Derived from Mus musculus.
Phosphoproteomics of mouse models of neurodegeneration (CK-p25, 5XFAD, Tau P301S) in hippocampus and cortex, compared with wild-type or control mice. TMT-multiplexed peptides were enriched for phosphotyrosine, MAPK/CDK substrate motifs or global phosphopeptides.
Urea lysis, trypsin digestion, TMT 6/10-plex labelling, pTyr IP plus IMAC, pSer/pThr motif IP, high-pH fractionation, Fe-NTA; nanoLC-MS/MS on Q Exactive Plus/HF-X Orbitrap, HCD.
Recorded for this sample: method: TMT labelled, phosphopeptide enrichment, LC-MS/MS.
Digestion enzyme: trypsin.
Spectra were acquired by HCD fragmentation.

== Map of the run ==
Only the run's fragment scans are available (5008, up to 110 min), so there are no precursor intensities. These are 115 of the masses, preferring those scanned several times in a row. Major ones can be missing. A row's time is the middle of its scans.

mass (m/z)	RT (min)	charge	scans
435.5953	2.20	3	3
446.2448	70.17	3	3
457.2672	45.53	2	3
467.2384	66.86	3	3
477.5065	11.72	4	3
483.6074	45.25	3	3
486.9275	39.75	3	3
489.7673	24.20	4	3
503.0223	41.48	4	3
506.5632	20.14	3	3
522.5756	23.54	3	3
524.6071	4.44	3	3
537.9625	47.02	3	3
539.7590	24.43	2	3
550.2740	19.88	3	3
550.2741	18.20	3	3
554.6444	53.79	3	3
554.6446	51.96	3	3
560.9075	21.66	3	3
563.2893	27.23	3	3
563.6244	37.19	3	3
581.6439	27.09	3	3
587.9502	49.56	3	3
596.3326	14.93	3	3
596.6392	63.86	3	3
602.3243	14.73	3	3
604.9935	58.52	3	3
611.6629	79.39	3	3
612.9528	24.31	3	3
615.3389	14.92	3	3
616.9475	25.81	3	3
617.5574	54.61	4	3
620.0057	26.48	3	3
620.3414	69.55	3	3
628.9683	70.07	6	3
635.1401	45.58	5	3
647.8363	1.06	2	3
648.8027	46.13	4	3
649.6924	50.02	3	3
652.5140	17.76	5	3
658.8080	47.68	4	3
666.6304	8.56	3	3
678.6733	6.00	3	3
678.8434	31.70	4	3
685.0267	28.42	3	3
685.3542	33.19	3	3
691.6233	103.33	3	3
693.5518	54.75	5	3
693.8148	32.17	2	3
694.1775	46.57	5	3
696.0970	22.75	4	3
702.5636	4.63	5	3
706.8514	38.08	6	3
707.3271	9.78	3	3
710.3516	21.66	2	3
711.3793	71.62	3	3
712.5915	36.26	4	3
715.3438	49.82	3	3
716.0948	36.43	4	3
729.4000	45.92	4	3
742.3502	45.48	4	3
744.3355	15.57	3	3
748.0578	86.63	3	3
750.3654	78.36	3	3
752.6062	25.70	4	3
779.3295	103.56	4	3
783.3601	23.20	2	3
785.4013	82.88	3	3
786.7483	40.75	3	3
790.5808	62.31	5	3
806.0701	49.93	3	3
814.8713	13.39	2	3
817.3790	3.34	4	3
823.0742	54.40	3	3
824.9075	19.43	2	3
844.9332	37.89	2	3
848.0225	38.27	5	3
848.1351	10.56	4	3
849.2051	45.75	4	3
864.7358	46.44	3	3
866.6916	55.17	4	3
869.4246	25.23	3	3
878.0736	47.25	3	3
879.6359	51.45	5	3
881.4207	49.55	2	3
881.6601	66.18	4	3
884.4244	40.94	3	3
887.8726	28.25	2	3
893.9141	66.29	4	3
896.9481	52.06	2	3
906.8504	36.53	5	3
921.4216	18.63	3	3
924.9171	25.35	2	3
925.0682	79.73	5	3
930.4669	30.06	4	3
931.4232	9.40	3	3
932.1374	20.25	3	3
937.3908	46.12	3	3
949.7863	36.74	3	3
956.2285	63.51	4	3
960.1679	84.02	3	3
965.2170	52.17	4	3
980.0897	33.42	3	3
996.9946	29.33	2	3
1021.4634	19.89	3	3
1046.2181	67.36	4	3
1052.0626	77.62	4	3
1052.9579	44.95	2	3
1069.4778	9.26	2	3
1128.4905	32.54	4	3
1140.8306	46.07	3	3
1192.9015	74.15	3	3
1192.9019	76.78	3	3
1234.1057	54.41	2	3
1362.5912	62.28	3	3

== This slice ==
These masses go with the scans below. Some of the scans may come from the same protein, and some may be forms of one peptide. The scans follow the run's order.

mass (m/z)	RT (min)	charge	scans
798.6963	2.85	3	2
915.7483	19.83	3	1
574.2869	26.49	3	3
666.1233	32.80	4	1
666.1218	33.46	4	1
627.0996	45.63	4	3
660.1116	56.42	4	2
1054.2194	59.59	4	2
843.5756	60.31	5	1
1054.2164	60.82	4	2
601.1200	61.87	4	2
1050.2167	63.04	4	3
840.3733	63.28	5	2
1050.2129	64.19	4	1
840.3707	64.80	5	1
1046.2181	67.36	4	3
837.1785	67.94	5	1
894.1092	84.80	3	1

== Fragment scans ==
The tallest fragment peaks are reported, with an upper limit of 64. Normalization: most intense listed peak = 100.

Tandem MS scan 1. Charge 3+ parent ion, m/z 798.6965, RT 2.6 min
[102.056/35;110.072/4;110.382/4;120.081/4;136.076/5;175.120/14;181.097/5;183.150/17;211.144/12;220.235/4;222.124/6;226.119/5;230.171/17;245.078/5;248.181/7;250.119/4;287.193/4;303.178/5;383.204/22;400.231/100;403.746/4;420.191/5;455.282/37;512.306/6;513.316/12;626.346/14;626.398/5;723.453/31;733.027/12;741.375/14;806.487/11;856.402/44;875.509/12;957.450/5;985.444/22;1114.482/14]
Assigned peaks: 175.120 -> y1 +R, 303.178 -> y3 +GA, 400.231 -> y4 +P, 513.316 -> y5 +L, 626.398 -> y6 +L, 723.453 -> y7 +P, 287.193 -> b1 +(+229.16)-G, 455.282 -> b3 +PA, 512.306 -> b4 +G, 626.346 -> b5 +N, 741.375 -> b6 +D, 856.402 -> b7 +D, 985.444 -> b8 +E, 1114.482 -> b9 +E, 383.204 -> y4-NH3, 806.487 -> y8-H3PO4, 403.746 -> y8-H3PO4^2, 957.450 -> a8, 183.150 -> int(PL-CO), 211.144 -> int(PL), 226.119 -> int(PAG), 245.078 -> int(DE), 102.056 -> Imm-E, 230.171 -> tag ion
Candidate: (+229.16)-GPAGNDDEESSDST(+79.97)PLLPGAR
Probability: 85%
Alternative assignments: (+229.16)-GPAGNDDEESSDS(+79.97)TPLLPGAR (prob. 5%)
Localization is not certain.
From: Sialin (Slc17a5, Q8BN82)

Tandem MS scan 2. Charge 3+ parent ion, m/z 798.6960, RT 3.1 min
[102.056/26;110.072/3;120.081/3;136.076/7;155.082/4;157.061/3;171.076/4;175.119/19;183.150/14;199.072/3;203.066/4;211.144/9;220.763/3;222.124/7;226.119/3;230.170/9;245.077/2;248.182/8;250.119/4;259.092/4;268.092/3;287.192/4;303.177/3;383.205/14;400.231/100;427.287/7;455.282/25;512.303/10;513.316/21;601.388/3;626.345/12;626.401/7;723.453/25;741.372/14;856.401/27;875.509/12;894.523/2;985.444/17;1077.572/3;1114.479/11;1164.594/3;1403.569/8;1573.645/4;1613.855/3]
Same precursor as scan 1. The peaks in common include scan 1's b8, b9, y1, y3, y4, y5, y6 and y7.
Assigned peaks: 175.119 -> y1 +R, 303.177 -> y3 +GA, 400.231 -> y4 +P, 513.316 -> y5 +L, 626.401 -> y6 +L, 723.453 -> y7 +P, 287.192 -> b1 +(+229.16)-G, 455.282 -> b3 +PA, 512.303 -> b4 +G, 626.345 -> b5 +N, 741.372 -> b6 +D, 856.401 -> b7 +D, 985.444 -> b8 +E, 1114.479 -> b9 +E, 1403.569 -> b12 +SSD, 383.205 -> y4-NH3, 1573.645 -> b14-H3PO4, 427.287 -> a3, 155.082 -> int(PG), 183.150 -> int(PL-CO), 203.066 -> int(SD), 211.144 -> int(PL), 226.119 -> int(PAG), 245.077 -> int(DE), 259.092 -> int(EE), 102.056 -> Imm-E, 230.170 -> tag ion
Candidate: (+229.16)-GPAGNDDEESSDST(+79.97)PLLPGAR
Probability: 70%
Alternative assignments: (+229.16)-GPAGNDDEESSDS(+79.97)TPLLPGAR (prob. 25%)
Localization is not certain.
From: Sialin (Slc17a5, Q8BN82)

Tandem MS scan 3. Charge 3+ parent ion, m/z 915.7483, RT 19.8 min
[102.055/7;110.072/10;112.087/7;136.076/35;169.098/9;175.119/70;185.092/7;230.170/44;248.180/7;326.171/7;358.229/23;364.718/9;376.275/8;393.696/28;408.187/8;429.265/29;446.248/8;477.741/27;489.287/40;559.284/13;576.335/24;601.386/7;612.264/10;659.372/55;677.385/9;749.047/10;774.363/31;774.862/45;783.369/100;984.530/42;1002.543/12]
Assigned peaks: 175.119 -> y1 +R, 446.248 -> y3 +RD, 393.696 -> y7^2, 358.229 -> b1 +(+229.16)-Q, 429.265 -> b2 +A, 576.335 -> b3 +F, 477.741 -> y9-H3PO4^2, 783.369 -> y16-H3PO4^2, 659.372 -> b4-H3PO4, 984.530 -> b7-H3PO4, 169.098 -> int(PA), 185.092 -> int(PS), 326.171 -> int(PID), 112.087 -> Imm-R-NH3, 230.170 -> tag ion
Candidate: (+229.16)-QAFT(+79.97)PIDPPSGSADVS(+79.97)PAGDRDR
Probability: 85%
From: Hamartin (Tsc1, Q9EP53)

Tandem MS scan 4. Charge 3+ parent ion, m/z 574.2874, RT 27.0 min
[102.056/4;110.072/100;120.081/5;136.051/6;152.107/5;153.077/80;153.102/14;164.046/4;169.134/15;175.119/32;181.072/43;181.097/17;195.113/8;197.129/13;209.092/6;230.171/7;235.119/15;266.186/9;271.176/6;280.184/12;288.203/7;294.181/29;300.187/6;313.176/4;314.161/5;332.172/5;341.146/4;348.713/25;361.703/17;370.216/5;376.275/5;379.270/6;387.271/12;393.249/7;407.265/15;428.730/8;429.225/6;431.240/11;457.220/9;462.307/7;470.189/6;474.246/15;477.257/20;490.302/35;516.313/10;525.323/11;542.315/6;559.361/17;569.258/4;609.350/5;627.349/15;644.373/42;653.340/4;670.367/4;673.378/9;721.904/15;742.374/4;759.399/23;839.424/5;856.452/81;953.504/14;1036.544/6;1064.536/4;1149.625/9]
Assigned peaks: none
Candidate: not identified

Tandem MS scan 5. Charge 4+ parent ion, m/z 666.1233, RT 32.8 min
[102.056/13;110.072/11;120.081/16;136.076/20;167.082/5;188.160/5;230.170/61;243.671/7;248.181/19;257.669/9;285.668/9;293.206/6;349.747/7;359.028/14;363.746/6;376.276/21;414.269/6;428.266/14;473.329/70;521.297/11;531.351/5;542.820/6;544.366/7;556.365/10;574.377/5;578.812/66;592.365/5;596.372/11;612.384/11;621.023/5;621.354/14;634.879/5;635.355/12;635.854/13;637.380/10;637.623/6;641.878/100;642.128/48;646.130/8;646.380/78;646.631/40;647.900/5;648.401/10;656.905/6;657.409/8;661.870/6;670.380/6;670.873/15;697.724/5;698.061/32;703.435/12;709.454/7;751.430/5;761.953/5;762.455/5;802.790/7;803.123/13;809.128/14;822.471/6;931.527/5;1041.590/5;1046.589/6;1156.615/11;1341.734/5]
Assigned peaks: 376.276 -> y1 +K(+229.16), 473.329 -> y2 +P, 257.669 -> b2^2 +(+229.16)-RQ, 363.746 -> b4^2 +VL, 428.266 -> b5^2 +E, 1041.590 -> b7 +GE, 521.297 -> b7^2, 1156.615 -> b8 +D, 578.812 -> b8^2, 635.355 -> b9^2 +I, 670.873 -> b10^2 +A, 621.023 -> b12^3 +YK(+229.16), 556.365 -> y3-H3PO4, 703.435 -> y4-H3PO4, 612.384 -> y6-H3PO4^2, 647.900 -> y7-H3PO4^2, 761.953 -> y9-H3PO4^2, 596.372 -> b3-NH3, 709.454 -> b4-NH3, 661.870 -> precursor-NH3^4, 592.365 -> int(AYK(+229.16)), 102.056 -> Imm-E, 120.081 -> Imm-F, 136.076 -> Imm-Y, 230.170 -> tag ion, 635.854 -> b9^2 13C, 762.455 -> y9-H3PO4^2 13C
Candidate: (+229.16)-RQVLEGEDIAYK(+229.16)FT(+79.97)PK(+229.16)
Probability: 98%
From: Lamin-B2 (Lmnb2, P21619)

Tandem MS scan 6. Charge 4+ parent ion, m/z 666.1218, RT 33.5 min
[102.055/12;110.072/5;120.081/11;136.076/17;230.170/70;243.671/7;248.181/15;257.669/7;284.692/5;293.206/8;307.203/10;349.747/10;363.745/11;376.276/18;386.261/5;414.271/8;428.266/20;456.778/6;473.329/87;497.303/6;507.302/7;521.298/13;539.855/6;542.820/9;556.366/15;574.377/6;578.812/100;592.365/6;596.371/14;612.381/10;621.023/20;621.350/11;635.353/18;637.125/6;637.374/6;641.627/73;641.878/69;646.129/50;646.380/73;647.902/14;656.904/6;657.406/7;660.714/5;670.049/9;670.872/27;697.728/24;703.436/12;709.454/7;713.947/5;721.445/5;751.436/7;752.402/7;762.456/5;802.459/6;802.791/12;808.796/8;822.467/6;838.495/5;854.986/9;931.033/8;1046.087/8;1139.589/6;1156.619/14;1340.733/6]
Same precursor as scan 5. The peaks in common include that scan's b7^2, b8, b8^2, b9^2, b10^2, b12^3, y1 and y2.
Assigned peaks: 376.276 -> y1 +K(+229.16), 473.329 -> y2 +P, 257.669 -> b2^2 +(+229.16)-RQ, 307.203 -> b3^2 +V, 363.745 -> b4^2 +L, 428.266 -> b5^2 +E, 456.778 -> b6^2 +G, 521.298 -> b7^2 +E, 1156.619 -> b8 +D, 578.812 -> b8^2, 635.353 -> b9^2 +I, 1340.733 -> b10 +A, 670.872 -> b10^2, 752.402 -> b11^2 +Y, 931.033 -> b12^2 +K(+229.16), 621.023 -> b12^3, 670.049 -> b13^3 +F, 556.366 -> y3-H3PO4, 703.436 -> y4-H3PO4, 612.381 -> y6-H3PO4^2, 647.902 -> y7-H3PO4^2, 854.986 -> y11-H3PO4^2, 497.303 -> b2-NH3, 596.371 -> b3-NH3, 709.454 -> b4-NH3, 838.495 -> b5-NH3, 1139.589 -> b8-NH3, 1046.087 -> b14-H3PO4^2, 641.627 -> precursor-H3PO4^4, 592.365 -> int(AYK(+229.16)), 102.055 -> Imm-E, 120.081 -> Imm-F, 136.076 -> Imm-Y, 230.170 -> tag ion, 641.878 -> precursor-H3PO4^4 13C
Candidate: (+229.16)-RQVLEGEDIAYK(+229.16)FT(+79.97)PK(+229.16)
Probability: 99%
From: Lamin-B2 (Lmnb2, P21619)

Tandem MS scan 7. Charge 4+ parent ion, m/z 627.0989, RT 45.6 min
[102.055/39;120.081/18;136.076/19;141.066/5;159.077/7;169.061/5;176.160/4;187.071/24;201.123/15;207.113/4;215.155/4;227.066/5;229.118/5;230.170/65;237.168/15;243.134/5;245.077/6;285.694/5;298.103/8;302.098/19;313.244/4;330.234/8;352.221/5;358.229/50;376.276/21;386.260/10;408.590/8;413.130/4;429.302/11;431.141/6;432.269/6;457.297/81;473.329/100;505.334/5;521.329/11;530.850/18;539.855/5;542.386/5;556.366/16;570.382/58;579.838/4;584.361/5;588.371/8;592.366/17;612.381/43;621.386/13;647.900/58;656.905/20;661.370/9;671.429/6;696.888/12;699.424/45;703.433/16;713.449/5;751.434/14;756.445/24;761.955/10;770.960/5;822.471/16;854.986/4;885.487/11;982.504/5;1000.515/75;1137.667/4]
Against scan 6, this peptide measures about 156.09 Da lighter. Shared peaks include scan 6's y1 and y2. Shifted by that mass: scan 6's b8 to 1000.515 (b7 here).
Assigned peaks: 376.276 -> y1 +K(+229.16), 473.329 -> y2 +P, 237.168 -> y2^2, 579.838 -> y5^2 +K(+229.16)FT(+79.97), 661.370 -> y6^2 +Y, 696.888 -> y7^2 +A, 358.229 -> b1 +(+229.16)-Q, 457.297 -> b2 +V, 570.382 -> b3 +L, 699.424 -> b4 +E, 756.445 -> b5 +G, 885.487 -> b6 +E, 1000.515 -> b7 +D, 556.366 -> y3-H3PO4, 703.433 -> y4-H3PO4, 352.221 -> y4-H3PO4^2, 530.850 -> y5-H3PO4^2, 612.381 -> y6-H3PO4^2, 647.900 -> y7-H3PO4^2, 761.955 -> y9-H3PO4^2, 854.986 -> y11-H3PO4^2, 982.504 -> b7-H2O, 330.234 -> a1, 429.302 -> a2, 542.386 -> a3, 671.429 -> a4, 159.077 -> int(EG-CO), 169.061 -> int(EG-H2O), 187.071 -> int(EG), 201.123 -> int(DI-CO), 227.066 -> int(ED-H2O), 229.118 -> int(DI), 243.134 -> int(LE), 245.077 -> int(ED), 302.098 -> int(GED), 431.141 -> int(EGED), 505.334 -> int(K(+229.16)F), 521.329 -> int(YK(+229.16)), 592.366 -> int(AYK(+229.16)), 102.055 -> Imm-E, 120.081 -> Imm-F, 136.076 -> Imm-Y, 230.170 -> tag ion
Candidate: (+229.16)-QVLEGEDIAYK(+229.16)FT(+79.97)PK(+229.16)
Probability: 99%
From: Lamin-B2 (Lmnb2, P21619)

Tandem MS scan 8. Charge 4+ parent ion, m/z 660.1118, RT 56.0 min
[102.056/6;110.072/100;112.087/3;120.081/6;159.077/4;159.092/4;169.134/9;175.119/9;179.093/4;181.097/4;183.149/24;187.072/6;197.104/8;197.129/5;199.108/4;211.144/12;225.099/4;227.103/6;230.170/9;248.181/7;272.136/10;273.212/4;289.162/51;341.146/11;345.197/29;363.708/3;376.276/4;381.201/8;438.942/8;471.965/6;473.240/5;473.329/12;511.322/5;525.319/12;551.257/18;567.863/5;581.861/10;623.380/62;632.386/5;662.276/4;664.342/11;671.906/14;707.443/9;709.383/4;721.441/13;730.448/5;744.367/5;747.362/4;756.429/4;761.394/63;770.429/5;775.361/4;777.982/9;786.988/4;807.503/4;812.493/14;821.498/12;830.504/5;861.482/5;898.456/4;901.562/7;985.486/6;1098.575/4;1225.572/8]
Assigned peaks: 175.119 -> y1 +R, 289.162 -> y2 +N, 551.257 -> y4 +FD, 664.342 -> y5 +I, 761.394 -> y6 +P, 381.201 -> y6^2, 898.456 -> y7 +H, 985.486 -> y8 +S, 1098.575 -> y9 +L, 345.197 -> b1 +(+229.16)-D, 363.708 -> b5^2, 525.319 -> b8^2 +PLL, 581.861 -> b9^2 +L, 770.429 -> b12^2 +T(+79.97)PV, 272.136 -> y2-NH3, 744.367 -> y6-NH3, 709.383 -> b5-NH3, 623.380 -> b10-H3PO4^2, 671.906 -> b11-H3PO4^2, 721.441 -> b12-H3PO4^2, 777.982 -> b13-H3PO4^2, 821.498 -> b14-H3PO4^2, 861.482 -> b14-H2O^2, 169.134 -> int(PV-CO), 183.149 -> int(PL-CO), 197.104 -> int(SH-CO), 197.129 -> int(PV), 211.144 -> int(PL), 225.099 -> int(SH), 473.240 -> int(PIFD), 110.072 -> Imm-H, 112.087 -> Imm-R-NH3, 120.081 -> Imm-F, 230.170 -> tag ion
Candidate: (+229.16)-DPAGRPLLLT(+79.97)PVLSHPIFDNR
Probability: 99%
From: Transcription factor p65 (Rela, Q04207)

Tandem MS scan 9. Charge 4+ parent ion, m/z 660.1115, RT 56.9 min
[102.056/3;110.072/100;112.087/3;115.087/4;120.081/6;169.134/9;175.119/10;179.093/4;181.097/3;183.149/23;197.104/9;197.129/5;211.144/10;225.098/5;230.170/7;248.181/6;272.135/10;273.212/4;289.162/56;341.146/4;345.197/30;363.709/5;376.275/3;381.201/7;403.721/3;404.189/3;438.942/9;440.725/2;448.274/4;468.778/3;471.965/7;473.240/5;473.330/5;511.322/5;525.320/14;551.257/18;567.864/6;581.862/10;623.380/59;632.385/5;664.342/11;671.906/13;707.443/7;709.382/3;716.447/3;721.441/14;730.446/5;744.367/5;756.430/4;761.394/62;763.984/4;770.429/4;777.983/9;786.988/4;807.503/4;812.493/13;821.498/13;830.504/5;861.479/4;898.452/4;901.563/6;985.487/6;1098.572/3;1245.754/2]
Same precursor as scan 8. The peaks in common include that scan's y2, y4, y5, y6, y6^2, y7, y8 and y9.
Assigned peaks: 175.119 -> y1 +R, 289.162 -> y2 +N, 404.189 -> y3 +D, 551.257 -> y4 +F, 664.342 -> y5 +I, 761.394 -> y6 +P, 381.201 -> y6^2, 898.452 -> y7 +H, 985.487 -> y8 +S, 1098.572 -> y9 +L, 345.197 -> b1 +(+229.16)-D, 363.709 -> b5^2, 468.778 -> b7^2 +PL, 525.320 -> b8^2 +L, 581.862 -> b9^2 +L, 770.429 -> b12^2 +T(+79.97)PV, 272.135 -> y2-NH3, 744.367 -> y6-NH3, 440.725 -> y7-H2O^2, 709.382 -> b5-NH3, 403.721 -> b6-NH3^2, 1245.754 -> b10-H3PO4, 623.380 -> b10-H3PO4^2, 671.906 -> b11-H3PO4^2, 721.441 -> b12-H3PO4^2, 777.983 -> b13-H3PO4^2, 821.498 -> b14-H3PO4^2, 861.479 -> b14-H2O^2, 169.134 -> int(PV-CO), 183.149 -> int(PL-CO), 197.104 -> int(SH-CO), 197.129 -> int(PV), 211.144 -> int(PL), 225.098 -> int(SH), 473.240 -> int(PIFD), 110.072 -> Imm-H, 112.087 -> Imm-R-NH3, 120.081 -> Imm-F, 230.170 -> tag ion
Candidate: (+229.16)-DPAGRPLLLT(+79.97)PVLSHPIFDNR
Probability: 99%
From: Transcription factor p65 (Rela, Q04207)

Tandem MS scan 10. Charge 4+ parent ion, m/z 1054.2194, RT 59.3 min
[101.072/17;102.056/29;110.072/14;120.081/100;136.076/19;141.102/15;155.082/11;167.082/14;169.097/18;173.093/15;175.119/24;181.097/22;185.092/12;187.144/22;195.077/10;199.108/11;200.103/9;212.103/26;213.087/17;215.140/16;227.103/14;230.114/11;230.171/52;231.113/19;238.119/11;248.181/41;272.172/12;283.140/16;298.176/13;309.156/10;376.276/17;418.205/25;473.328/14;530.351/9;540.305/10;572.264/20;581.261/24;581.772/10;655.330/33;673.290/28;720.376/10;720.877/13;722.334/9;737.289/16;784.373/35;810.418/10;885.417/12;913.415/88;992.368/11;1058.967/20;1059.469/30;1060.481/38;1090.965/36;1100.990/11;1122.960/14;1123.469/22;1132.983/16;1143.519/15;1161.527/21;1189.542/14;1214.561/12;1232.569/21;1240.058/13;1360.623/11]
Assigned peaks: 175.119 -> y1 +R, 418.205 -> y3 +NE, 737.289 -> y6 +GM(+15.99)D, 1122.960 -> y17^2, 540.305 -> b2 +(+229.16)-YF, 655.330 -> b3 +D, 784.373 -> b4 +E, 913.415 -> b5 +E, 1060.481 -> b6 +F, 1161.527 -> b7 +T, 1232.569 -> b8 +A, 1360.623 -> b9 +Q, 673.290 -> y6-CH4SO, 992.368 -> y9-CH4SO, 1090.965 -> y17-CH4SO^2, 1143.519 -> b7-H2O, 1214.561 -> b8-H2O, 885.417 -> a5, 101.072 -> Imm-Q, 102.056 -> Imm-E, 120.081 -> Imm-F, 136.076 -> Imm-Y, 230.171 -> tag ion, 1123.469 -> y17^2 13C
Candidate: (+229.16)-YFDEEFTAQT(+79.97)ITITPPEK(+229.16)YDDDGM(+15.99)DGM(+15.99)DNER
Probability: 40%
Alternative assignments: (+229.16)-YFDEEFTAQTITIT(+79.97)PPEK(+229.16)YDDDGM(+15.99)DGM(+15.99)DNER (prob. 35%); (+229.16)-YFDEEFTAQTIT(+79.97)ITPPEK(+229.16)YDDDGM(+15.99)DGM(+15.99)DNER (prob. 10%); (+229.16)-YFDEEFTAQTITITPPEK(+229.16)Y(+79.97)DDDGM(+15.99)DGM(+15.99)DNER (prob. 5%)
Localization is not certain.
From: RAC-gamma serine/threonine-protein kinase (Akt3, Q9WUA6)

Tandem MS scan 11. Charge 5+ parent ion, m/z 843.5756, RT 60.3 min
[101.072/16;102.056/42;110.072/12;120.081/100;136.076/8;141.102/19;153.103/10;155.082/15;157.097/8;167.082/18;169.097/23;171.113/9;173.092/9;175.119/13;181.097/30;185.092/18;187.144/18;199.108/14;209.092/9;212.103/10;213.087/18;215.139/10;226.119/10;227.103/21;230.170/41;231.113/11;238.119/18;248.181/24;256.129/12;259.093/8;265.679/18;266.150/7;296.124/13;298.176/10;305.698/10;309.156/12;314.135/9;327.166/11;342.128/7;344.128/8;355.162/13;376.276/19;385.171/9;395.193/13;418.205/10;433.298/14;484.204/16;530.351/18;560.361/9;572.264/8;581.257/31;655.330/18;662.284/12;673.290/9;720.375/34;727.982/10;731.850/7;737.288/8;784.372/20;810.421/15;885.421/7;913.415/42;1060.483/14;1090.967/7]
Assigned peaks: 175.119 -> y1 +R, 418.205 -> y3 +NE, 737.288 -> y6 +GM(+15.99)D, 655.330 -> b3 +(+229.16)-YFD, 784.372 -> b4 +E, 913.415 -> b5 +E, 1060.483 -> b6 +F, 673.290 -> y6-CH4SO, 885.421 -> a5, 101.072 -> Imm-Q, 102.056 -> Imm-E, 120.081 -> Imm-F, 136.076 -> Imm-Y, 230.170 -> tag ion
Candidate: (+229.16)-YFDEEFTAQTITITPPEK(+229.16)Y(+79.97)DDDGM(+15.99)DGM(+15.99)DNER
Probability: 20%
Alternative assignments: (+229.16)-YFDEEFT(+79.97)AQTITITPPEK(+229.16)YDDDGM(+15.99)DGM(+15.99)DNER (prob. 15%); (+229.16)-YFDEEFTAQTITIT(+79.97)PPEK(+229.16)YDDDGM(+15.99)DGM(+15.99)DNER (prob. 15%)
Localization is not certain.
From: RAC-gamma serine/threonine-protein kinase (Akt3, Q9WUA6), if the peptide is right

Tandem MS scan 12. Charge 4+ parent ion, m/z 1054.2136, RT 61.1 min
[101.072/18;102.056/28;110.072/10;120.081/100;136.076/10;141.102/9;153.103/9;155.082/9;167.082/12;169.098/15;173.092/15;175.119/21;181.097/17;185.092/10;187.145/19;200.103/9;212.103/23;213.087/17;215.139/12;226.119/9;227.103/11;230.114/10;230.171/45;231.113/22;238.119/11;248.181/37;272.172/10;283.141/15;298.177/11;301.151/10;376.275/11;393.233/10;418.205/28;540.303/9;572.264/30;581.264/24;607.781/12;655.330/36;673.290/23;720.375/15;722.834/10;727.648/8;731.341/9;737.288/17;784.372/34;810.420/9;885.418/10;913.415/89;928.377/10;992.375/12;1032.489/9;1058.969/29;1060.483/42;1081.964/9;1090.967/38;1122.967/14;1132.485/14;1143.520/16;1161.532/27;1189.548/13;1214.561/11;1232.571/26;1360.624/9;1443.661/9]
Assigned peaks: 175.119 -> y1 +R, 418.205 -> y3 +NE, 737.288 -> y6 +GM(+15.99)D, 1122.967 -> y17^2, 393.233 -> b1 +(+229.16)-Y, 540.303 -> b2 +F, 655.330 -> b3 +D, 784.372 -> b4 +E, 913.415 -> b5 +E, 1060.483 -> b6 +F, 1161.532 -> b7 +T, 1232.571 -> b8 +A, 1360.624 -> b9 +Q, 673.290 -> y6-CH4SO, 992.375 -> y9-CH4SO, 1090.967 -> y17-CH4SO^2, 1143.520 -> b7-H2O, 1214.561 -> b8-H2O, 1443.661 -> b10-H2O, 885.418 -> a5, 1032.489 -> a6, 155.082 -> int(TA-H2O), 173.092 -> int(TA), 187.145 -> int(TI-CO), 200.103 -> int(AQ), 212.103 -> int(QT-H2O), 215.139 -> int(TI), 227.103 -> int(PE), 230.114 -> int(QT), 283.141 -> int(TAQ-H2O), 301.151 -> int(TAQ), 101.072 -> Imm-Q, 102.056 -> Imm-E, 120.081 -> Imm-F, 136.076 -> Imm-Y, 230.171 -> tag ion
Candidate: (+229.16)-YFDEEFTAQTITIT(+79.97)PPEK(+229.16)YDDDGM(+15.99)DGM(+15.99)DNER
Probability: 65%
Alternative assignments: (+229.16)-YFDEEFTAQTIT(+79.97)ITPPEK(+229.16)YDDDGM(+15.99)DGM(+15.99)DNER (prob. 15%)
Localization is not certain.
From: RAC-gamma serine/threonine-protein kinase (Akt3, Q9WUA6)

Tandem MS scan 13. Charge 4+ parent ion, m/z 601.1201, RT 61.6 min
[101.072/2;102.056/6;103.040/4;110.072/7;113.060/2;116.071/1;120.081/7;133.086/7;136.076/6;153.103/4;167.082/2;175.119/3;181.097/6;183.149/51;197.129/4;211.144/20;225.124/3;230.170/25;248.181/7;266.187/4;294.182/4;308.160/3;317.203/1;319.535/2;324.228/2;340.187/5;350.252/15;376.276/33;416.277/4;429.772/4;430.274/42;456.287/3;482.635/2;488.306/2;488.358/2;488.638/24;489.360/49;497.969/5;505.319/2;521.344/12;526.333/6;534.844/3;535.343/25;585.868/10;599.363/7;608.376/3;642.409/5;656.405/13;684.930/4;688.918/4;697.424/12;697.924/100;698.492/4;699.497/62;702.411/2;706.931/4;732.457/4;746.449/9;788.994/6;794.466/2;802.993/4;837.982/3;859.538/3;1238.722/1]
Assigned peaks: 376.276 -> y1 +K(+229.16), 489.360 -> y2 +L, 699.497 -> y4 +PL, 350.252 -> y4^2, 317.203 -> b1 +(+229.16)-S, 859.538 -> b4 +QGK(+229.16), 430.274 -> b4^2, 535.343 -> b6^2 +PI, 656.405 -> b8^2 +EL, 526.333 -> b6-H2O^2, 697.924 -> b9-H3PO4^2, 746.449 -> b10-H3PO4^2, 802.993 -> b11-H3PO4^2, 183.149 -> int(PI-CO), 211.144 -> int(PI), 324.228 -> int(LPL), 340.187 -> int(PIE), 101.072 -> Imm-Q, 102.056 -> Imm-E, 230.170 -> tag ion
Candidate: (+229.16)-SQGK(+229.16)PIELT(+79.97)PLPLLK(+229.16)
Probability: 99%
From: Serine/threonine-protein phosphatase 2A 56 kDa regulatory subunit epsilon isoform (Ppp2r5e, Q61151)

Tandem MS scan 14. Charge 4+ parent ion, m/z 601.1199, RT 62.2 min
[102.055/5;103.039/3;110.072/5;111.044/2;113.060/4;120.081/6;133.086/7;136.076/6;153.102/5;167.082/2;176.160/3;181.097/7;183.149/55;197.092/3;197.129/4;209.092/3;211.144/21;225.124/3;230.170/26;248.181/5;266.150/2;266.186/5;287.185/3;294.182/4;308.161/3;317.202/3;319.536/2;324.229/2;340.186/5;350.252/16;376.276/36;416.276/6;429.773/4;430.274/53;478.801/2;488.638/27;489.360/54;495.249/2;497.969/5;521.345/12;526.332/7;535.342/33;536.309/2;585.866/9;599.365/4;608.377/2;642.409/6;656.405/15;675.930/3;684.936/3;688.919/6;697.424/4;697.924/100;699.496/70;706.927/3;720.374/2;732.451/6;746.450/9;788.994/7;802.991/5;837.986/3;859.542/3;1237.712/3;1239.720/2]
Same precursor as scan 13. Recurring here: scan 13's b4, b4^2, b6^2, b8^2, y1, y2, y4 and y4^2.
Assigned peaks: 376.276 -> y1 +K(+229.16), 489.360 -> y2 +L, 699.496 -> y4 +PL, 350.252 -> y4^2, 317.202 -> b1 +(+229.16)-S, 859.542 -> b4 +QGK(+229.16), 430.274 -> b4^2, 478.801 -> b5^2 +P, 535.342 -> b6^2 +I, 656.405 -> b8^2 +EL, 526.332 -> b6-H2O^2, 697.924 -> b9-H3PO4^2, 746.450 -> b10-H3PO4^2, 802.991 -> b11-H3PO4^2, 183.149 -> int(PI-CO), 211.144 -> int(PI), 324.229 -> int(LPL), 340.186 -> int(PIE), 102.055 -> Imm-E, 230.170 -> tag ion
Candidate: (+229.16)-SQGK(+229.16)PIELT(+79.97)PLPLLK(+229.16)
Probability: 99%
From: Serine/threonine-protein phosphatase 2A 56 kDa regulatory subunit epsilon isoform (Ppp2r5e, Q61151)

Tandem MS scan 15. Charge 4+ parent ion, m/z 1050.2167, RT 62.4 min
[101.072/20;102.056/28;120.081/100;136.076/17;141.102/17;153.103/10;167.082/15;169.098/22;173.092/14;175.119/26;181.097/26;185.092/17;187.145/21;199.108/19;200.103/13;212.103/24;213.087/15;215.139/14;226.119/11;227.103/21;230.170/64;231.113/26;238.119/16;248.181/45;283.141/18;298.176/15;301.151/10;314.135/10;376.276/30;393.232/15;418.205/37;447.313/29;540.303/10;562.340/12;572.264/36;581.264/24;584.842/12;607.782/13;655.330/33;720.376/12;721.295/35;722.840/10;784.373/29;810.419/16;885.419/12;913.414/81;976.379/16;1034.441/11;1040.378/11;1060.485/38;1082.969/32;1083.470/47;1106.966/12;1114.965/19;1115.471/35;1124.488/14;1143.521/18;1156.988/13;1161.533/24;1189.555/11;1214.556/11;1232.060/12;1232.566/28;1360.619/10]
Assigned peaks: 175.119 -> y1 +R, 418.205 -> y3 +NE, 721.295 -> y6 +GMD, 1040.378 -> y9 +GM(+15.99)D, 1114.965 -> y17^2, 393.232 -> b1 +(+229.16)-Y, 540.303 -> b2 +F, 655.330 -> b3 +D, 784.373 -> b4 +E, 913.414 -> b5 +E, 1060.485 -> b6 +F, 1161.533 -> b7 +T, 1232.566 -> b8 +A, 1360.619 -> b9 +Q, 976.379 -> y9-CH4SO, 1082.969 -> y17-CH4SO^2, 1143.521 -> b7-H2O, 1214.556 -> b8-H2O, 885.419 -> a5, 283.141 -> int(TAQ-H2O), 301.151 -> int(TAQ), 101.072 -> Imm-Q, 102.056 -> Imm-E, 120.081 -> Imm-F, 136.076 -> Imm-Y, 230.170 -> tag ion, 1083.470 -> y17-CH4SO^2 13C, 1115.471 -> y17^2 13C
Candidate: (+229.16)-YFDEEFTAQTITIT(+79.97)PPEK(+229.16)YDDDGM(+15.99)DGMDNER
Probability: 55%
Alternative assignments: (+229.16)-YFDEEFTAQTIT(+79.97)ITPPEK(+229.16)YDDDGM(+15.99)DGMDNER (prob. 15%); (+229.16)-YFDEEFTAQT(+79.97)ITITPPEK(+229.16)YDDDGM(+15.99)DGMDNER (prob. 15%); (+229.16)-YFDEEFTAQTITITPPEK(+229.16)Y(+79.97)DDDGM(+15.99)DGMDNER (prob. 5%)
Localization is not certain.
From: RAC-gamma serine/threonine-protein kinase (Akt3, Q9WUA6)

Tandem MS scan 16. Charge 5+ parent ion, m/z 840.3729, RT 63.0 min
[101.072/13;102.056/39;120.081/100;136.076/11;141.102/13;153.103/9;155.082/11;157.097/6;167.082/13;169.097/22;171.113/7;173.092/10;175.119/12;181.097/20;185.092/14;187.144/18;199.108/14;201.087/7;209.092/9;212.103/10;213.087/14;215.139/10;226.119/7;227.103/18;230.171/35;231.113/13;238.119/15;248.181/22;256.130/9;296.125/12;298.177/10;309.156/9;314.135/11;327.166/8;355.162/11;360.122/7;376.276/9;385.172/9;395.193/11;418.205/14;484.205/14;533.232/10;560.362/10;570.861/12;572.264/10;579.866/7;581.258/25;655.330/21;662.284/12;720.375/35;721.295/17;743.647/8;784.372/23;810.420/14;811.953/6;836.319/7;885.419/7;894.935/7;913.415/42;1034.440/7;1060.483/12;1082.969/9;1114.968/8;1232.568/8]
Assigned peaks: 175.119 -> y1 +R, 418.205 -> y3 +NE, 533.232 -> y4 +D, 721.295 -> y6 +GM, 836.319 -> y7 +D, 1114.968 -> y17^2, 743.647 -> y17^3, 655.330 -> b3 +(+229.16)-YFD, 784.372 -> b4 +E, 913.415 -> b5 +E, 1060.483 -> b6 +F, 1232.568 -> b8 +TA, 1082.969 -> y17-CH4SO^2, 885.419 -> a5, 101.072 -> Imm-Q, 102.056 -> Imm-E, 120.081 -> Imm-F, 136.076 -> Imm-Y, 230.171 -> tag ion
Candidate: (+229.16)-YFDEEFTAQTITIT(+79.97)PPEK(+229.16)YDDDGM(+15.99)DGMDNER
Probability: 50%
Alternative assignments: (+229.16)-YFDEEFTAQT(+79.97)ITITPPEK(+229.16)YDDDGM(+15.99)DGMDNER (prob. 15%); (+229.16)-YFDEEFTAQTIT(+79.97)ITPPEK(+229.16)YDDDGM(+15.99)DGMDNER (prob. 10%); (+229.16)-YFDEEFTAQTITITPPEK(+229.16)Y(+79.97)DDDGM(+15.99)DGMDNER (prob. 10%)
Localization is not certain.
From: RAC-gamma serine/threonine-protein kinase (Akt3, Q9WUA6)

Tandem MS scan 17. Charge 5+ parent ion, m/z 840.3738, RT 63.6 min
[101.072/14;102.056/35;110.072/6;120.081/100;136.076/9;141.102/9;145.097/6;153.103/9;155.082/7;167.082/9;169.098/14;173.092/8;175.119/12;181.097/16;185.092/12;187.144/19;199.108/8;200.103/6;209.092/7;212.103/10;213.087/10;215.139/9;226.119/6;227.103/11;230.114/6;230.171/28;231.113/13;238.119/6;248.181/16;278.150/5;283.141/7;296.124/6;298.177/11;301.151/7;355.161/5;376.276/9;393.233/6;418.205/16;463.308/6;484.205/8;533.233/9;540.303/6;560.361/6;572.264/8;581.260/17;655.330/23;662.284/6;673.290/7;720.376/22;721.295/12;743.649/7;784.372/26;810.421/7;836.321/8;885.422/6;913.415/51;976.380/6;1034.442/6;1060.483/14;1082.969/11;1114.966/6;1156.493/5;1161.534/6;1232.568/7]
Assigned peaks: 175.119 -> y1 +R, 418.205 -> y3 +NE, 533.233 -> y4 +D, 721.295 -> y6 +GM, 836.321 -> y7 +D, 1114.966 -> y17^2, 743.649 -> y17^3, 393.233 -> b1 +(+229.16)-Y, 540.303 -> b2 +F, 655.330 -> b3 +D, 784.372 -> b4 +E, 913.415 -> b5 +E, 1060.483 -> b6 +F, 1161.534 -> b7 +T, 1232.568 -> b8 +A, 976.380 -> y9-CH4SO, 1082.969 -> y17-CH4SO^2, 1156.493 -> y18-H3PO4^2, 885.422 -> a5, 145.097 -> int(TA-CO), 155.082 -> int(TA-H2O), 173.092 -> int(TA), 187.144 -> int(TI-CO), 199.108 -> int(PE-CO), 200.103 -> int(AQ), 209.092 -> int(PE-H2O), 212.103 -> int(QT-H2O), 215.139 -> int(TI), 227.103 -> int(PE), 230.114 -> int(QT), 283.141 -> int(TAQ-H2O), 301.151 -> int(TAQ), 101.072 -> Imm-Q, 102.056 -> Imm-E, 120.081 -> Imm-F, 136.076 -> Imm-Y, 230.171 -> tag ion
Candidate: (+229.16)-YFDEEFTAQTITIT(+79.97)PPEK(+229.16)YDDDGM(+15.99)DGMDNER
Probability: 85%
Alternative assignments: (+229.16)-YFDEEFTAQT(+79.97)ITITPPEK(+229.16)YDDDGM(+15.99)DGMDNER (prob. 5%); (+229.16)-YFDEEFTAQTIT(+79.97)ITPPEK(+229.16)YDDDGM(+15.99)DGMDNER (prob. 5%)
Localization is not certain.
From: RAC-gamma serine/threonine-protein kinase (Akt3, Q9WUA6)

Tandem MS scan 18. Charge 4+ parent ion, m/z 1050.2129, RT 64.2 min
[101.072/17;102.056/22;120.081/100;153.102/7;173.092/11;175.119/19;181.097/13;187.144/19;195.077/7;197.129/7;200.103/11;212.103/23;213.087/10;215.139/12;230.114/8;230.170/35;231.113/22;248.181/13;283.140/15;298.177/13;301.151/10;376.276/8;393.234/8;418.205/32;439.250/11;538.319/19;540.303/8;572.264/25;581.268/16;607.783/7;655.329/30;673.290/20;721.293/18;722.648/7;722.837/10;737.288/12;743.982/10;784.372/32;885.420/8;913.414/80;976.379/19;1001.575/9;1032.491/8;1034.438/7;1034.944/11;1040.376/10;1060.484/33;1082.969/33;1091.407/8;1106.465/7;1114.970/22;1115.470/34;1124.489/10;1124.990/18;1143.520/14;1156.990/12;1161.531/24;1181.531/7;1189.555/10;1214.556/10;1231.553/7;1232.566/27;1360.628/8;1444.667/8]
The same neutral mass as scan 17, in a different charge state. Shared peaks include scan 17's b5, b6, b7, b8, y1, y3, y6 and y17^2.
Assigned peaks: 175.119 -> y1 +R, 418.205 -> y3 +NE, 721.293 -> y6 +GMD, 1040.376 -> y9 +GM(+15.99)D, 1114.970 -> y17^2, 393.234 -> b1 +(+229.16)-Y, 540.303 -> b2 +F, 655.329 -> b3 +D, 784.372 -> b4 +E, 913.414 -> b5 +E, 1060.484 -> b6 +F, 1161.531 -> b7 +T, 1232.566 -> b8 +A, 1360.628 -> b9 +Q, 976.379 -> y9-CH4SO, 1091.407 -> y10-CH4SO, 1082.969 -> y17-CH4SO^2, 1106.465 -> y17-NH3^2, 1143.520 -> b7-H2O, 1214.556 -> b8-H2O, 885.420 -> a5, 1032.491 -> a6, 173.092 -> int(TA), 187.144 -> int(TI-CO), 197.129 -> int(TI-H2O), 200.103 -> int(AQ), 212.103 -> int(QT-H2O), 215.139 -> int(TI), 230.114 -> int(QT), 283.140 -> int(TAQ-H2O), 301.151 -> int(TAQ), 101.072 -> Imm-Q, 102.056 -> Imm-E, 120.081 -> Imm-F, 230.170 -> tag ion, 1115.470 -> y17^2 13C
Candidate: (+229.16)-YFDEEFTAQTITIT(+79.97)PPEK(+229.16)YDDDGM(+15.99)DGMDNER
Probability: 55%
Alternative assignments: (+229.16)-YFDEEFTAQTIT(+79.97)ITPPEK(+229.16)YDDDGM(+15.99)DGMDNER (prob. 15%); (+229.16)-YFDEEFTAQT(+79.97)ITITPPEK(+229.16)YDDDGM(+15.99)DGMDNER (prob. 10%); (+229.16)-YFDEEFTAQTIT(+79.97)ITPPEK(+229.16)YDDDGMDGM(+15.99)DNER (prob. 5%)
Localization is not certain.
From: RAC-gamma serine/threonine-protein kinase (Akt3, Q9WUA6)

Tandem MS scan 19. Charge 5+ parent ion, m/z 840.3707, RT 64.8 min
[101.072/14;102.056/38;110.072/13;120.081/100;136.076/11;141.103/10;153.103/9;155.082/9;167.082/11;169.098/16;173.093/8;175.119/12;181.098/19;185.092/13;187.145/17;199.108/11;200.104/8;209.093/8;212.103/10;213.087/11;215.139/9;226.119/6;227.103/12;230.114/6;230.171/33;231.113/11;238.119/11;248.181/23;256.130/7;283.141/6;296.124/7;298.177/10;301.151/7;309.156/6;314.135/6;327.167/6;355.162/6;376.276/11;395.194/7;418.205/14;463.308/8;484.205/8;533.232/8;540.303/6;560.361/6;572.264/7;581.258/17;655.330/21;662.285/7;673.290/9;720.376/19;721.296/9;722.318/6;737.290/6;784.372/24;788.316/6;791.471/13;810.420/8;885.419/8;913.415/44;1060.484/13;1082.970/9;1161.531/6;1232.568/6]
Assigned peaks: 175.119 -> y1 +R, 418.205 -> y3 +NE, 533.232 -> y4 +D, 721.296 -> y6 +GM, 540.303 -> b2 +(+229.16)-YF, 655.330 -> b3 +D, 784.372 -> b4 +E, 913.415 -> b5 +E, 1060.484 -> b6 +F, 1161.531 -> b7 +T, 1232.568 -> b8 +A, 885.419 -> a5, 283.141 -> int(TAQ-H2O), 301.151 -> int(TAQ), 101.072 -> Imm-Q, 102.056 -> Imm-E, 120.081 -> Imm-F, 136.076 -> Imm-Y, 230.171 -> tag ion
Candidate: (+229.16)-YFDEEFTAQTITIT(+79.97)PPEK(+229.16)YDDDGM(+15.99)DGMDNER
Probability: 30%
Alternative assignments: (+229.16)-YFDEEFTAQTITITPPEK(+229.16)Y(+79.97)DDDGM(+15.99)DGMDNER (prob. 25%); (+229.16)-YFDEEFTAQTITIT(+79.97)PPEK(+229.16)YDDDGMDGM(+15.99)DNER (prob. 20%); (+229.16)-YFDEEFTAQT(+79.97)ITITPPEK(+229.16)YDDDGM(+15.99)DGMDNER (prob. 10%)
Localization is not certain.
From: RAC-gamma serine/threonine-protein kinase (Akt3, Q9WUA6), if the peptide is right

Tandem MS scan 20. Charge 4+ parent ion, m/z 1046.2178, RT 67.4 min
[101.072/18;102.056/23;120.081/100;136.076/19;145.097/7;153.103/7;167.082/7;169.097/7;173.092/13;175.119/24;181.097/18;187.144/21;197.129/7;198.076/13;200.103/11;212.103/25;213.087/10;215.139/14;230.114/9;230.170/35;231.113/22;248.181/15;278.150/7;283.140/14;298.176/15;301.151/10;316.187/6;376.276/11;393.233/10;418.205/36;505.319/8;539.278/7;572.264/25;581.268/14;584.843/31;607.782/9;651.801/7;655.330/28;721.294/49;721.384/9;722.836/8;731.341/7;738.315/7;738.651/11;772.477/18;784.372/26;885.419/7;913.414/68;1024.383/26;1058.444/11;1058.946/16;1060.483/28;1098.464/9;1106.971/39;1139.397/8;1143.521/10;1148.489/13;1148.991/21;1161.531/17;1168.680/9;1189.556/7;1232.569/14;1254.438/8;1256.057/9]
Compared with scan 17, this peptide measures about 15.99 Da lighter. Shared peaks include scan 17's b4, b5, b6, b7, b8, y1, y3 and y6. Moved by the same mass, divided by the ion's charge: that scan's y17^2 to 1106.971, y17^3 to 738.315.
Assigned peaks: 175.119 -> y1 +R, 418.205 -> y3 +NE, 721.294 -> y6 +GMD, 1024.383 -> y9 +GMD, 1254.438 -> y11 +DD, 1058.444 -> y16^2, 1106.971 -> y17^2 +P, 738.315 -> y17^3, 393.233 -> b1 +(+229.16)-Y, 655.330 -> b3 +FD, 784.372 -> b4 +E, 913.414 -> b5 +E, 1060.483 -> b6 +F, 1161.531 -> b7 +T, 1232.569 -> b8 +A, 1098.464 -> y17-NH3^2, 1148.489 -> y18-H3PO4^2, 1143.521 -> b7-H2O, 885.419 -> a5, 145.097 -> int(TA-CO), 173.092 -> int(TA), 187.144 -> int(TI-CO), 197.129 -> int(TI-H2O), 200.103 -> int(AQ), 212.103 -> int(QT-H2O), 215.139 -> int(TI), 230.114 -> int(QT), 283.140 -> int(TAQ-H2O), 298.176 -> int(TIT-H2O), 301.151 -> int(TAQ), 316.187 -> int(TIT), 101.072 -> Imm-Q, 102.056 -> Imm-E, 120.081 -> Imm-F, 136.076 -> Imm-Y, 230.170 -> tag ion, 738.651 -> y17^3 13C, 1058.946 -> y16^2 13C, 1148.991 -> y18-H3PO4^2 13C
Candidate: (+229.16)-YFDEEFTAQTITIT(+79.97)PPEK(+229.16)YDDDGMDGMDNER
Probability: 90%
Alternative assignments: (+229.16)-YFDEEFTAQTIT(+79.97)ITPPEK(+229.16)YDDDGMDGMDNER (prob. 5%)
Localization is not certain.
From: RAC-gamma serine/threonine-protein kinase (Akt3, Q9WUA6)

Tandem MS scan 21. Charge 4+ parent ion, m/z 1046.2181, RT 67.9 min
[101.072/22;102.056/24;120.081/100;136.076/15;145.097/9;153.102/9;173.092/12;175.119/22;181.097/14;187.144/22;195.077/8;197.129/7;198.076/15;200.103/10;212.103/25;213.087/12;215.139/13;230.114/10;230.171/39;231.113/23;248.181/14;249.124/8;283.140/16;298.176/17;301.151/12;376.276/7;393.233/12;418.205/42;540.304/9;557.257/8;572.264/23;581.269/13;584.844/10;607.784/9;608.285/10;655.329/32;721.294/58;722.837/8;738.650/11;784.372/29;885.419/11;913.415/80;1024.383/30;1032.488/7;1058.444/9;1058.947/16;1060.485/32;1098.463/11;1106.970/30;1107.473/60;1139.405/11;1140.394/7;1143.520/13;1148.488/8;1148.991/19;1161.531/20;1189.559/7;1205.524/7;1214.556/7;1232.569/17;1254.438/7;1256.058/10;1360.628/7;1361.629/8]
The same precursor as scan 20. The peaks in common include scan 20's b8, y1, y3, y6, y9, y11, y16^2 and y17^2.
Assigned peaks: 175.119 -> y1 +R, 418.205 -> y3 +NE, 721.294 -> y6 +GMD, 1024.383 -> y9 +GMD, 1139.405 -> y10 +D, 1254.438 -> y11 +D, 1058.444 -> y16^2, 1106.970 -> y17^2 +P, 393.233 -> b1 +(+229.16)-Y, 540.304 -> b2 +F, 655.329 -> b3 +D, 784.372 -> b4 +E, 913.415 -> b5 +E, 1060.485 -> b6 +F, 1161.531 -> b7 +T, 1232.569 -> b8 +A, 1360.628 -> b9 +Q, 1098.463 -> y17-NH3^2, 1148.488 -> y18-H3PO4^2, 1143.520 -> b7-H2O, 1214.556 -> b8-H2O, 885.419 -> a5, 1032.488 -> a6, 145.097 -> int(TA-CO), 173.092 -> int(TA), 187.144 -> int(TI-CO), 197.129 -> int(TI-H2O), 200.103 -> int(AQ), 212.103 -> int(QT-H2O), 215.139 -> int(TI), 230.114 -> int(QT), 231.113 -> int(FT-H2O), 249.124 -> int(FT), 283.140 -> int(TAQ-H2O), 301.151 -> int(TAQ), 101.072 -> Imm-Q, 102.056 -> Imm-E, 120.081 -> Imm-F, 136.076 -> Imm-Y, 230.171 -> tag ion, 1058.947 -> y16^2 13C, 1107.473 -> y17^2 13C, 1148.991 -> y18-H3PO4^2 13C, 1361.629 -> b9 13C
Candidate: (+229.16)-YFDEEFTAQTITIT(+79.97)PPEK(+229.16)YDDDGMDGMDNER
Probability: 90%
From: RAC-gamma serine/threonine-protein kinase (Akt3, Q9WUA6)

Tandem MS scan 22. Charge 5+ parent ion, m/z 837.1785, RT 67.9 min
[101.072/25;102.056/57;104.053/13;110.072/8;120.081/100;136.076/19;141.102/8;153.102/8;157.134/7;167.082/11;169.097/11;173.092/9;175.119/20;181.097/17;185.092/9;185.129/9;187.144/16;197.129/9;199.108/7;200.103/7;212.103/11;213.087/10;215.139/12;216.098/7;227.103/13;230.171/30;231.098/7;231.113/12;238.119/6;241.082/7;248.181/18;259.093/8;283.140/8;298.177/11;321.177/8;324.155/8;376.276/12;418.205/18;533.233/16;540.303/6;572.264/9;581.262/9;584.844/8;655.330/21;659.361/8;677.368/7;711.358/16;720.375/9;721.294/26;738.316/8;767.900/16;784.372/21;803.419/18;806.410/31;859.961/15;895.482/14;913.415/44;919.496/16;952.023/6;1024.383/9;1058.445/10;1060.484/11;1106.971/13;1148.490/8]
Same neutral mass as scan 21, in a different charge state and at about the same time. Recurring here: that scan's b5, b6, y1, y3, y6, y9, y16^2 and y17^2.
Assigned peaks: 175.119 -> y1 +R, 418.205 -> y3 +NE, 533.233 -> y4 +D, 721.294 -> y6 +GM, 1024.383 -> y9 +GMD, 1058.445 -> y16^2, 1106.971 -> y17^2 +P, 738.316 -> y17^3, 540.303 -> b2 +(+229.16)-YF, 655.330 -> b3 +D, 784.372 -> b4 +E, 913.415 -> b5 +E, 1060.484 -> b6 +F, 1148.490 -> y18-H3PO4^2, 324.155 -> int(PPE), 101.072 -> Imm-Q, 102.056 -> Imm-E, 104.053 -> Imm-M, 120.081 -> Imm-F, 136.076 -> Imm-Y, 230.171 -> tag ion
Candidate: (+229.16)-YFDEEFTAQTITIT(+79.97)PPEK(+229.16)YDDDGMDGMDNER
Probability: 70%
Alternative assignments: (+229.16)-YFDEEFT(+79.97)AQTITITPPEK(+229.16)YDDDGMDGMDNER (prob. 10%)
Localization is not certain.
From: RAC-gamma serine/threonine-protein kinase (Akt3, Q9WUA6), if the peptide is right

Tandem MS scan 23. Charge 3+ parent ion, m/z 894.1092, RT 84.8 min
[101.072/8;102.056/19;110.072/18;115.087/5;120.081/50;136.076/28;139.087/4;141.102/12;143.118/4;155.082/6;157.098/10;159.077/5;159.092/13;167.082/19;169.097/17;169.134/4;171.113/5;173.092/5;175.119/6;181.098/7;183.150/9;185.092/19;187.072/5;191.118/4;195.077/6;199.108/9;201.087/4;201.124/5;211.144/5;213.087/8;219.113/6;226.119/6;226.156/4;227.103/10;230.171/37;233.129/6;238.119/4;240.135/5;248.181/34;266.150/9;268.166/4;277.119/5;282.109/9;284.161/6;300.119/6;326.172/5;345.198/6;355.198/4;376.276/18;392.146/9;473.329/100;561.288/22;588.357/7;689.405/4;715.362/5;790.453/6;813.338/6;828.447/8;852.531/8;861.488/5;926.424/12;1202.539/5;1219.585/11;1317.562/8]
Assigned peaks: 376.276 -> y1 +K(+229.16), 473.329 -> y2 +P, 588.357 -> y3 +D, 689.405 -> y4 +T, 790.453 -> y5 +T, 861.488 -> y6 +A, 345.198 -> b1 +(+229.16)-D, 813.338 -> b5, 926.424 -> b6 +L, 1202.539 -> b8 +FE, 1317.562 -> b9 +D, 561.288 -> b3-H3PO4, 715.362 -> b5-H3PO4, 828.447 -> b6-H3PO4, 1219.585 -> b9-H3PO4, 266.150 -> int(PSV-H2O), 268.166 -> int(PGL), 282.109 -> int(DPS-H2O), 284.161 -> int(PSV), 300.119 -> int(DPS), 355.198 -> int(PSVA), 392.146 -> int(FED), 102.056 -> Imm-E, 120.081 -> Imm-F, 230.171 -> tag ion
Candidate: (+229.16)-DFS(+79.97)PGLFEDPSVAFATTDPK(+229.16) picked at isotope +1
Probability: 99%
From: Retinoic acid-induced protein 1 (Rai1, Q61818)

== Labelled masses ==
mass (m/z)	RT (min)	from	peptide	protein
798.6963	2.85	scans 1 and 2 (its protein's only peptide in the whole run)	(+229.16)-GPAGNDDEESSDST(+79.97)PLLPGAR (site uncertain)	Slc17a5 (rests on one peptide)
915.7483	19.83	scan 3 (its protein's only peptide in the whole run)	(+229.16)-QAFT(+79.97)PIDPPSGSADVS(+79.97)PAGDRDR	Tsc1 (rests on one peptide)
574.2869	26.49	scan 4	not assigned	-
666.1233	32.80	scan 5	(+229.16)-RQVLEGEDIAYK(+229.16)FT(+79.97)PK(+229.16)	Lmnb2
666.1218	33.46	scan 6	(+229.16)-RQVLEGEDIAYK(+229.16)FT(+79.97)PK(+229.16)	Lmnb2
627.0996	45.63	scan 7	(+229.16)-QVLEGEDIAYK(+229.16)FT(+79.97)PK(+229.16)	Lmnb2
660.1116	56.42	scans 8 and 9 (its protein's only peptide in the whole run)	(+229.16)-DPAGRPLLLT(+79.97)PVLSHPIFDNR	Rela (rests on one peptide)
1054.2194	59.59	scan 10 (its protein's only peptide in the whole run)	(+229.16)-YFDEEFTAQT(+79.97)ITITPPEK(+229.16)YDDDGM(+15.99)DGM(+15.99)DNER (site uncertain)	Akt3 (rests on one peptide)
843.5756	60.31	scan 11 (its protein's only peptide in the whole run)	(+229.16)-YFDEEFTAQTITITPPEK(+229.16)Y(+79.97)DDDGM(+15.99)DGM(+15.99)DNER (only a guess)	Akt3, if the peptide is right (rests on one peptide)
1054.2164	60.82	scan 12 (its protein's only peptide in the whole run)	(+229.16)-YFDEEFTAQTITIT(+79.97)PPEK(+229.16)YDDDGM(+15.99)DGM(+15.99)DNER (site uncertain)	Akt3 (rests on one peptide)
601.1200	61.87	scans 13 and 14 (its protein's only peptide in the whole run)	(+229.16)-SQGK(+229.16)PIELT(+79.97)PLPLLK(+229.16)	Ppp2r5e (rests on one peptide)
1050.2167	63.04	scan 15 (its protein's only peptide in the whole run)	(+229.16)-YFDEEFTAQTITIT(+79.97)PPEK(+229.16)YDDDGM(+15.99)DGMDNER (site uncertain)	Akt3 (rests on one peptide)
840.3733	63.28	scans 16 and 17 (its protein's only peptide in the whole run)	(+229.16)-YFDEEFTAQTITIT(+79.97)PPEK(+229.16)YDDDGM(+15.99)DGMDNER (site uncertain)	Akt3 (rests on one peptide)
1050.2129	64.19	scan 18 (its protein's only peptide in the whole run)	(+229.16)-YFDEEFTAQTITIT(+79.97)PPEK(+229.16)YDDDGM(+15.99)DGMDNER (site uncertain)	Akt3 (rests on one peptide)
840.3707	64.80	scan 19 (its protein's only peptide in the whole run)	(+229.16)-YFDEEFTAQTITIT(+79.97)PPEK(+229.16)YDDDGM(+15.99)DGMDNER (only a guess)	Akt3, if the peptide is right (rests on one peptide)
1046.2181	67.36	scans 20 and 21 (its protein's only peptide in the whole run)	(+229.16)-YFDEEFTAQTITIT(+79.97)PPEK(+229.16)YDDDGMDGMDNER (site uncertain)	Akt3 (rests on one peptide)
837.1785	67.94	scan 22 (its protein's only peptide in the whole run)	(+229.16)-YFDEEFTAQTITIT(+79.97)PPEK(+229.16)YDDDGMDGMDNER (uncertain)	Akt3, if the peptide is right (rests on one peptide)
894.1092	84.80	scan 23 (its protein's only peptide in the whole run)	(+229.16)-DFS(+79.97)PGLFEDPSVAFATTDPK(+229.16) picked at isotope +1	Rai1 (rests on one peptide)

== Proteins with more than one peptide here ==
- Scans 5, 6 and 7: 2 peptides of Lamin-B2 (Lmnb2, P21619). These scans cover residues 481-496 of its 596 residues.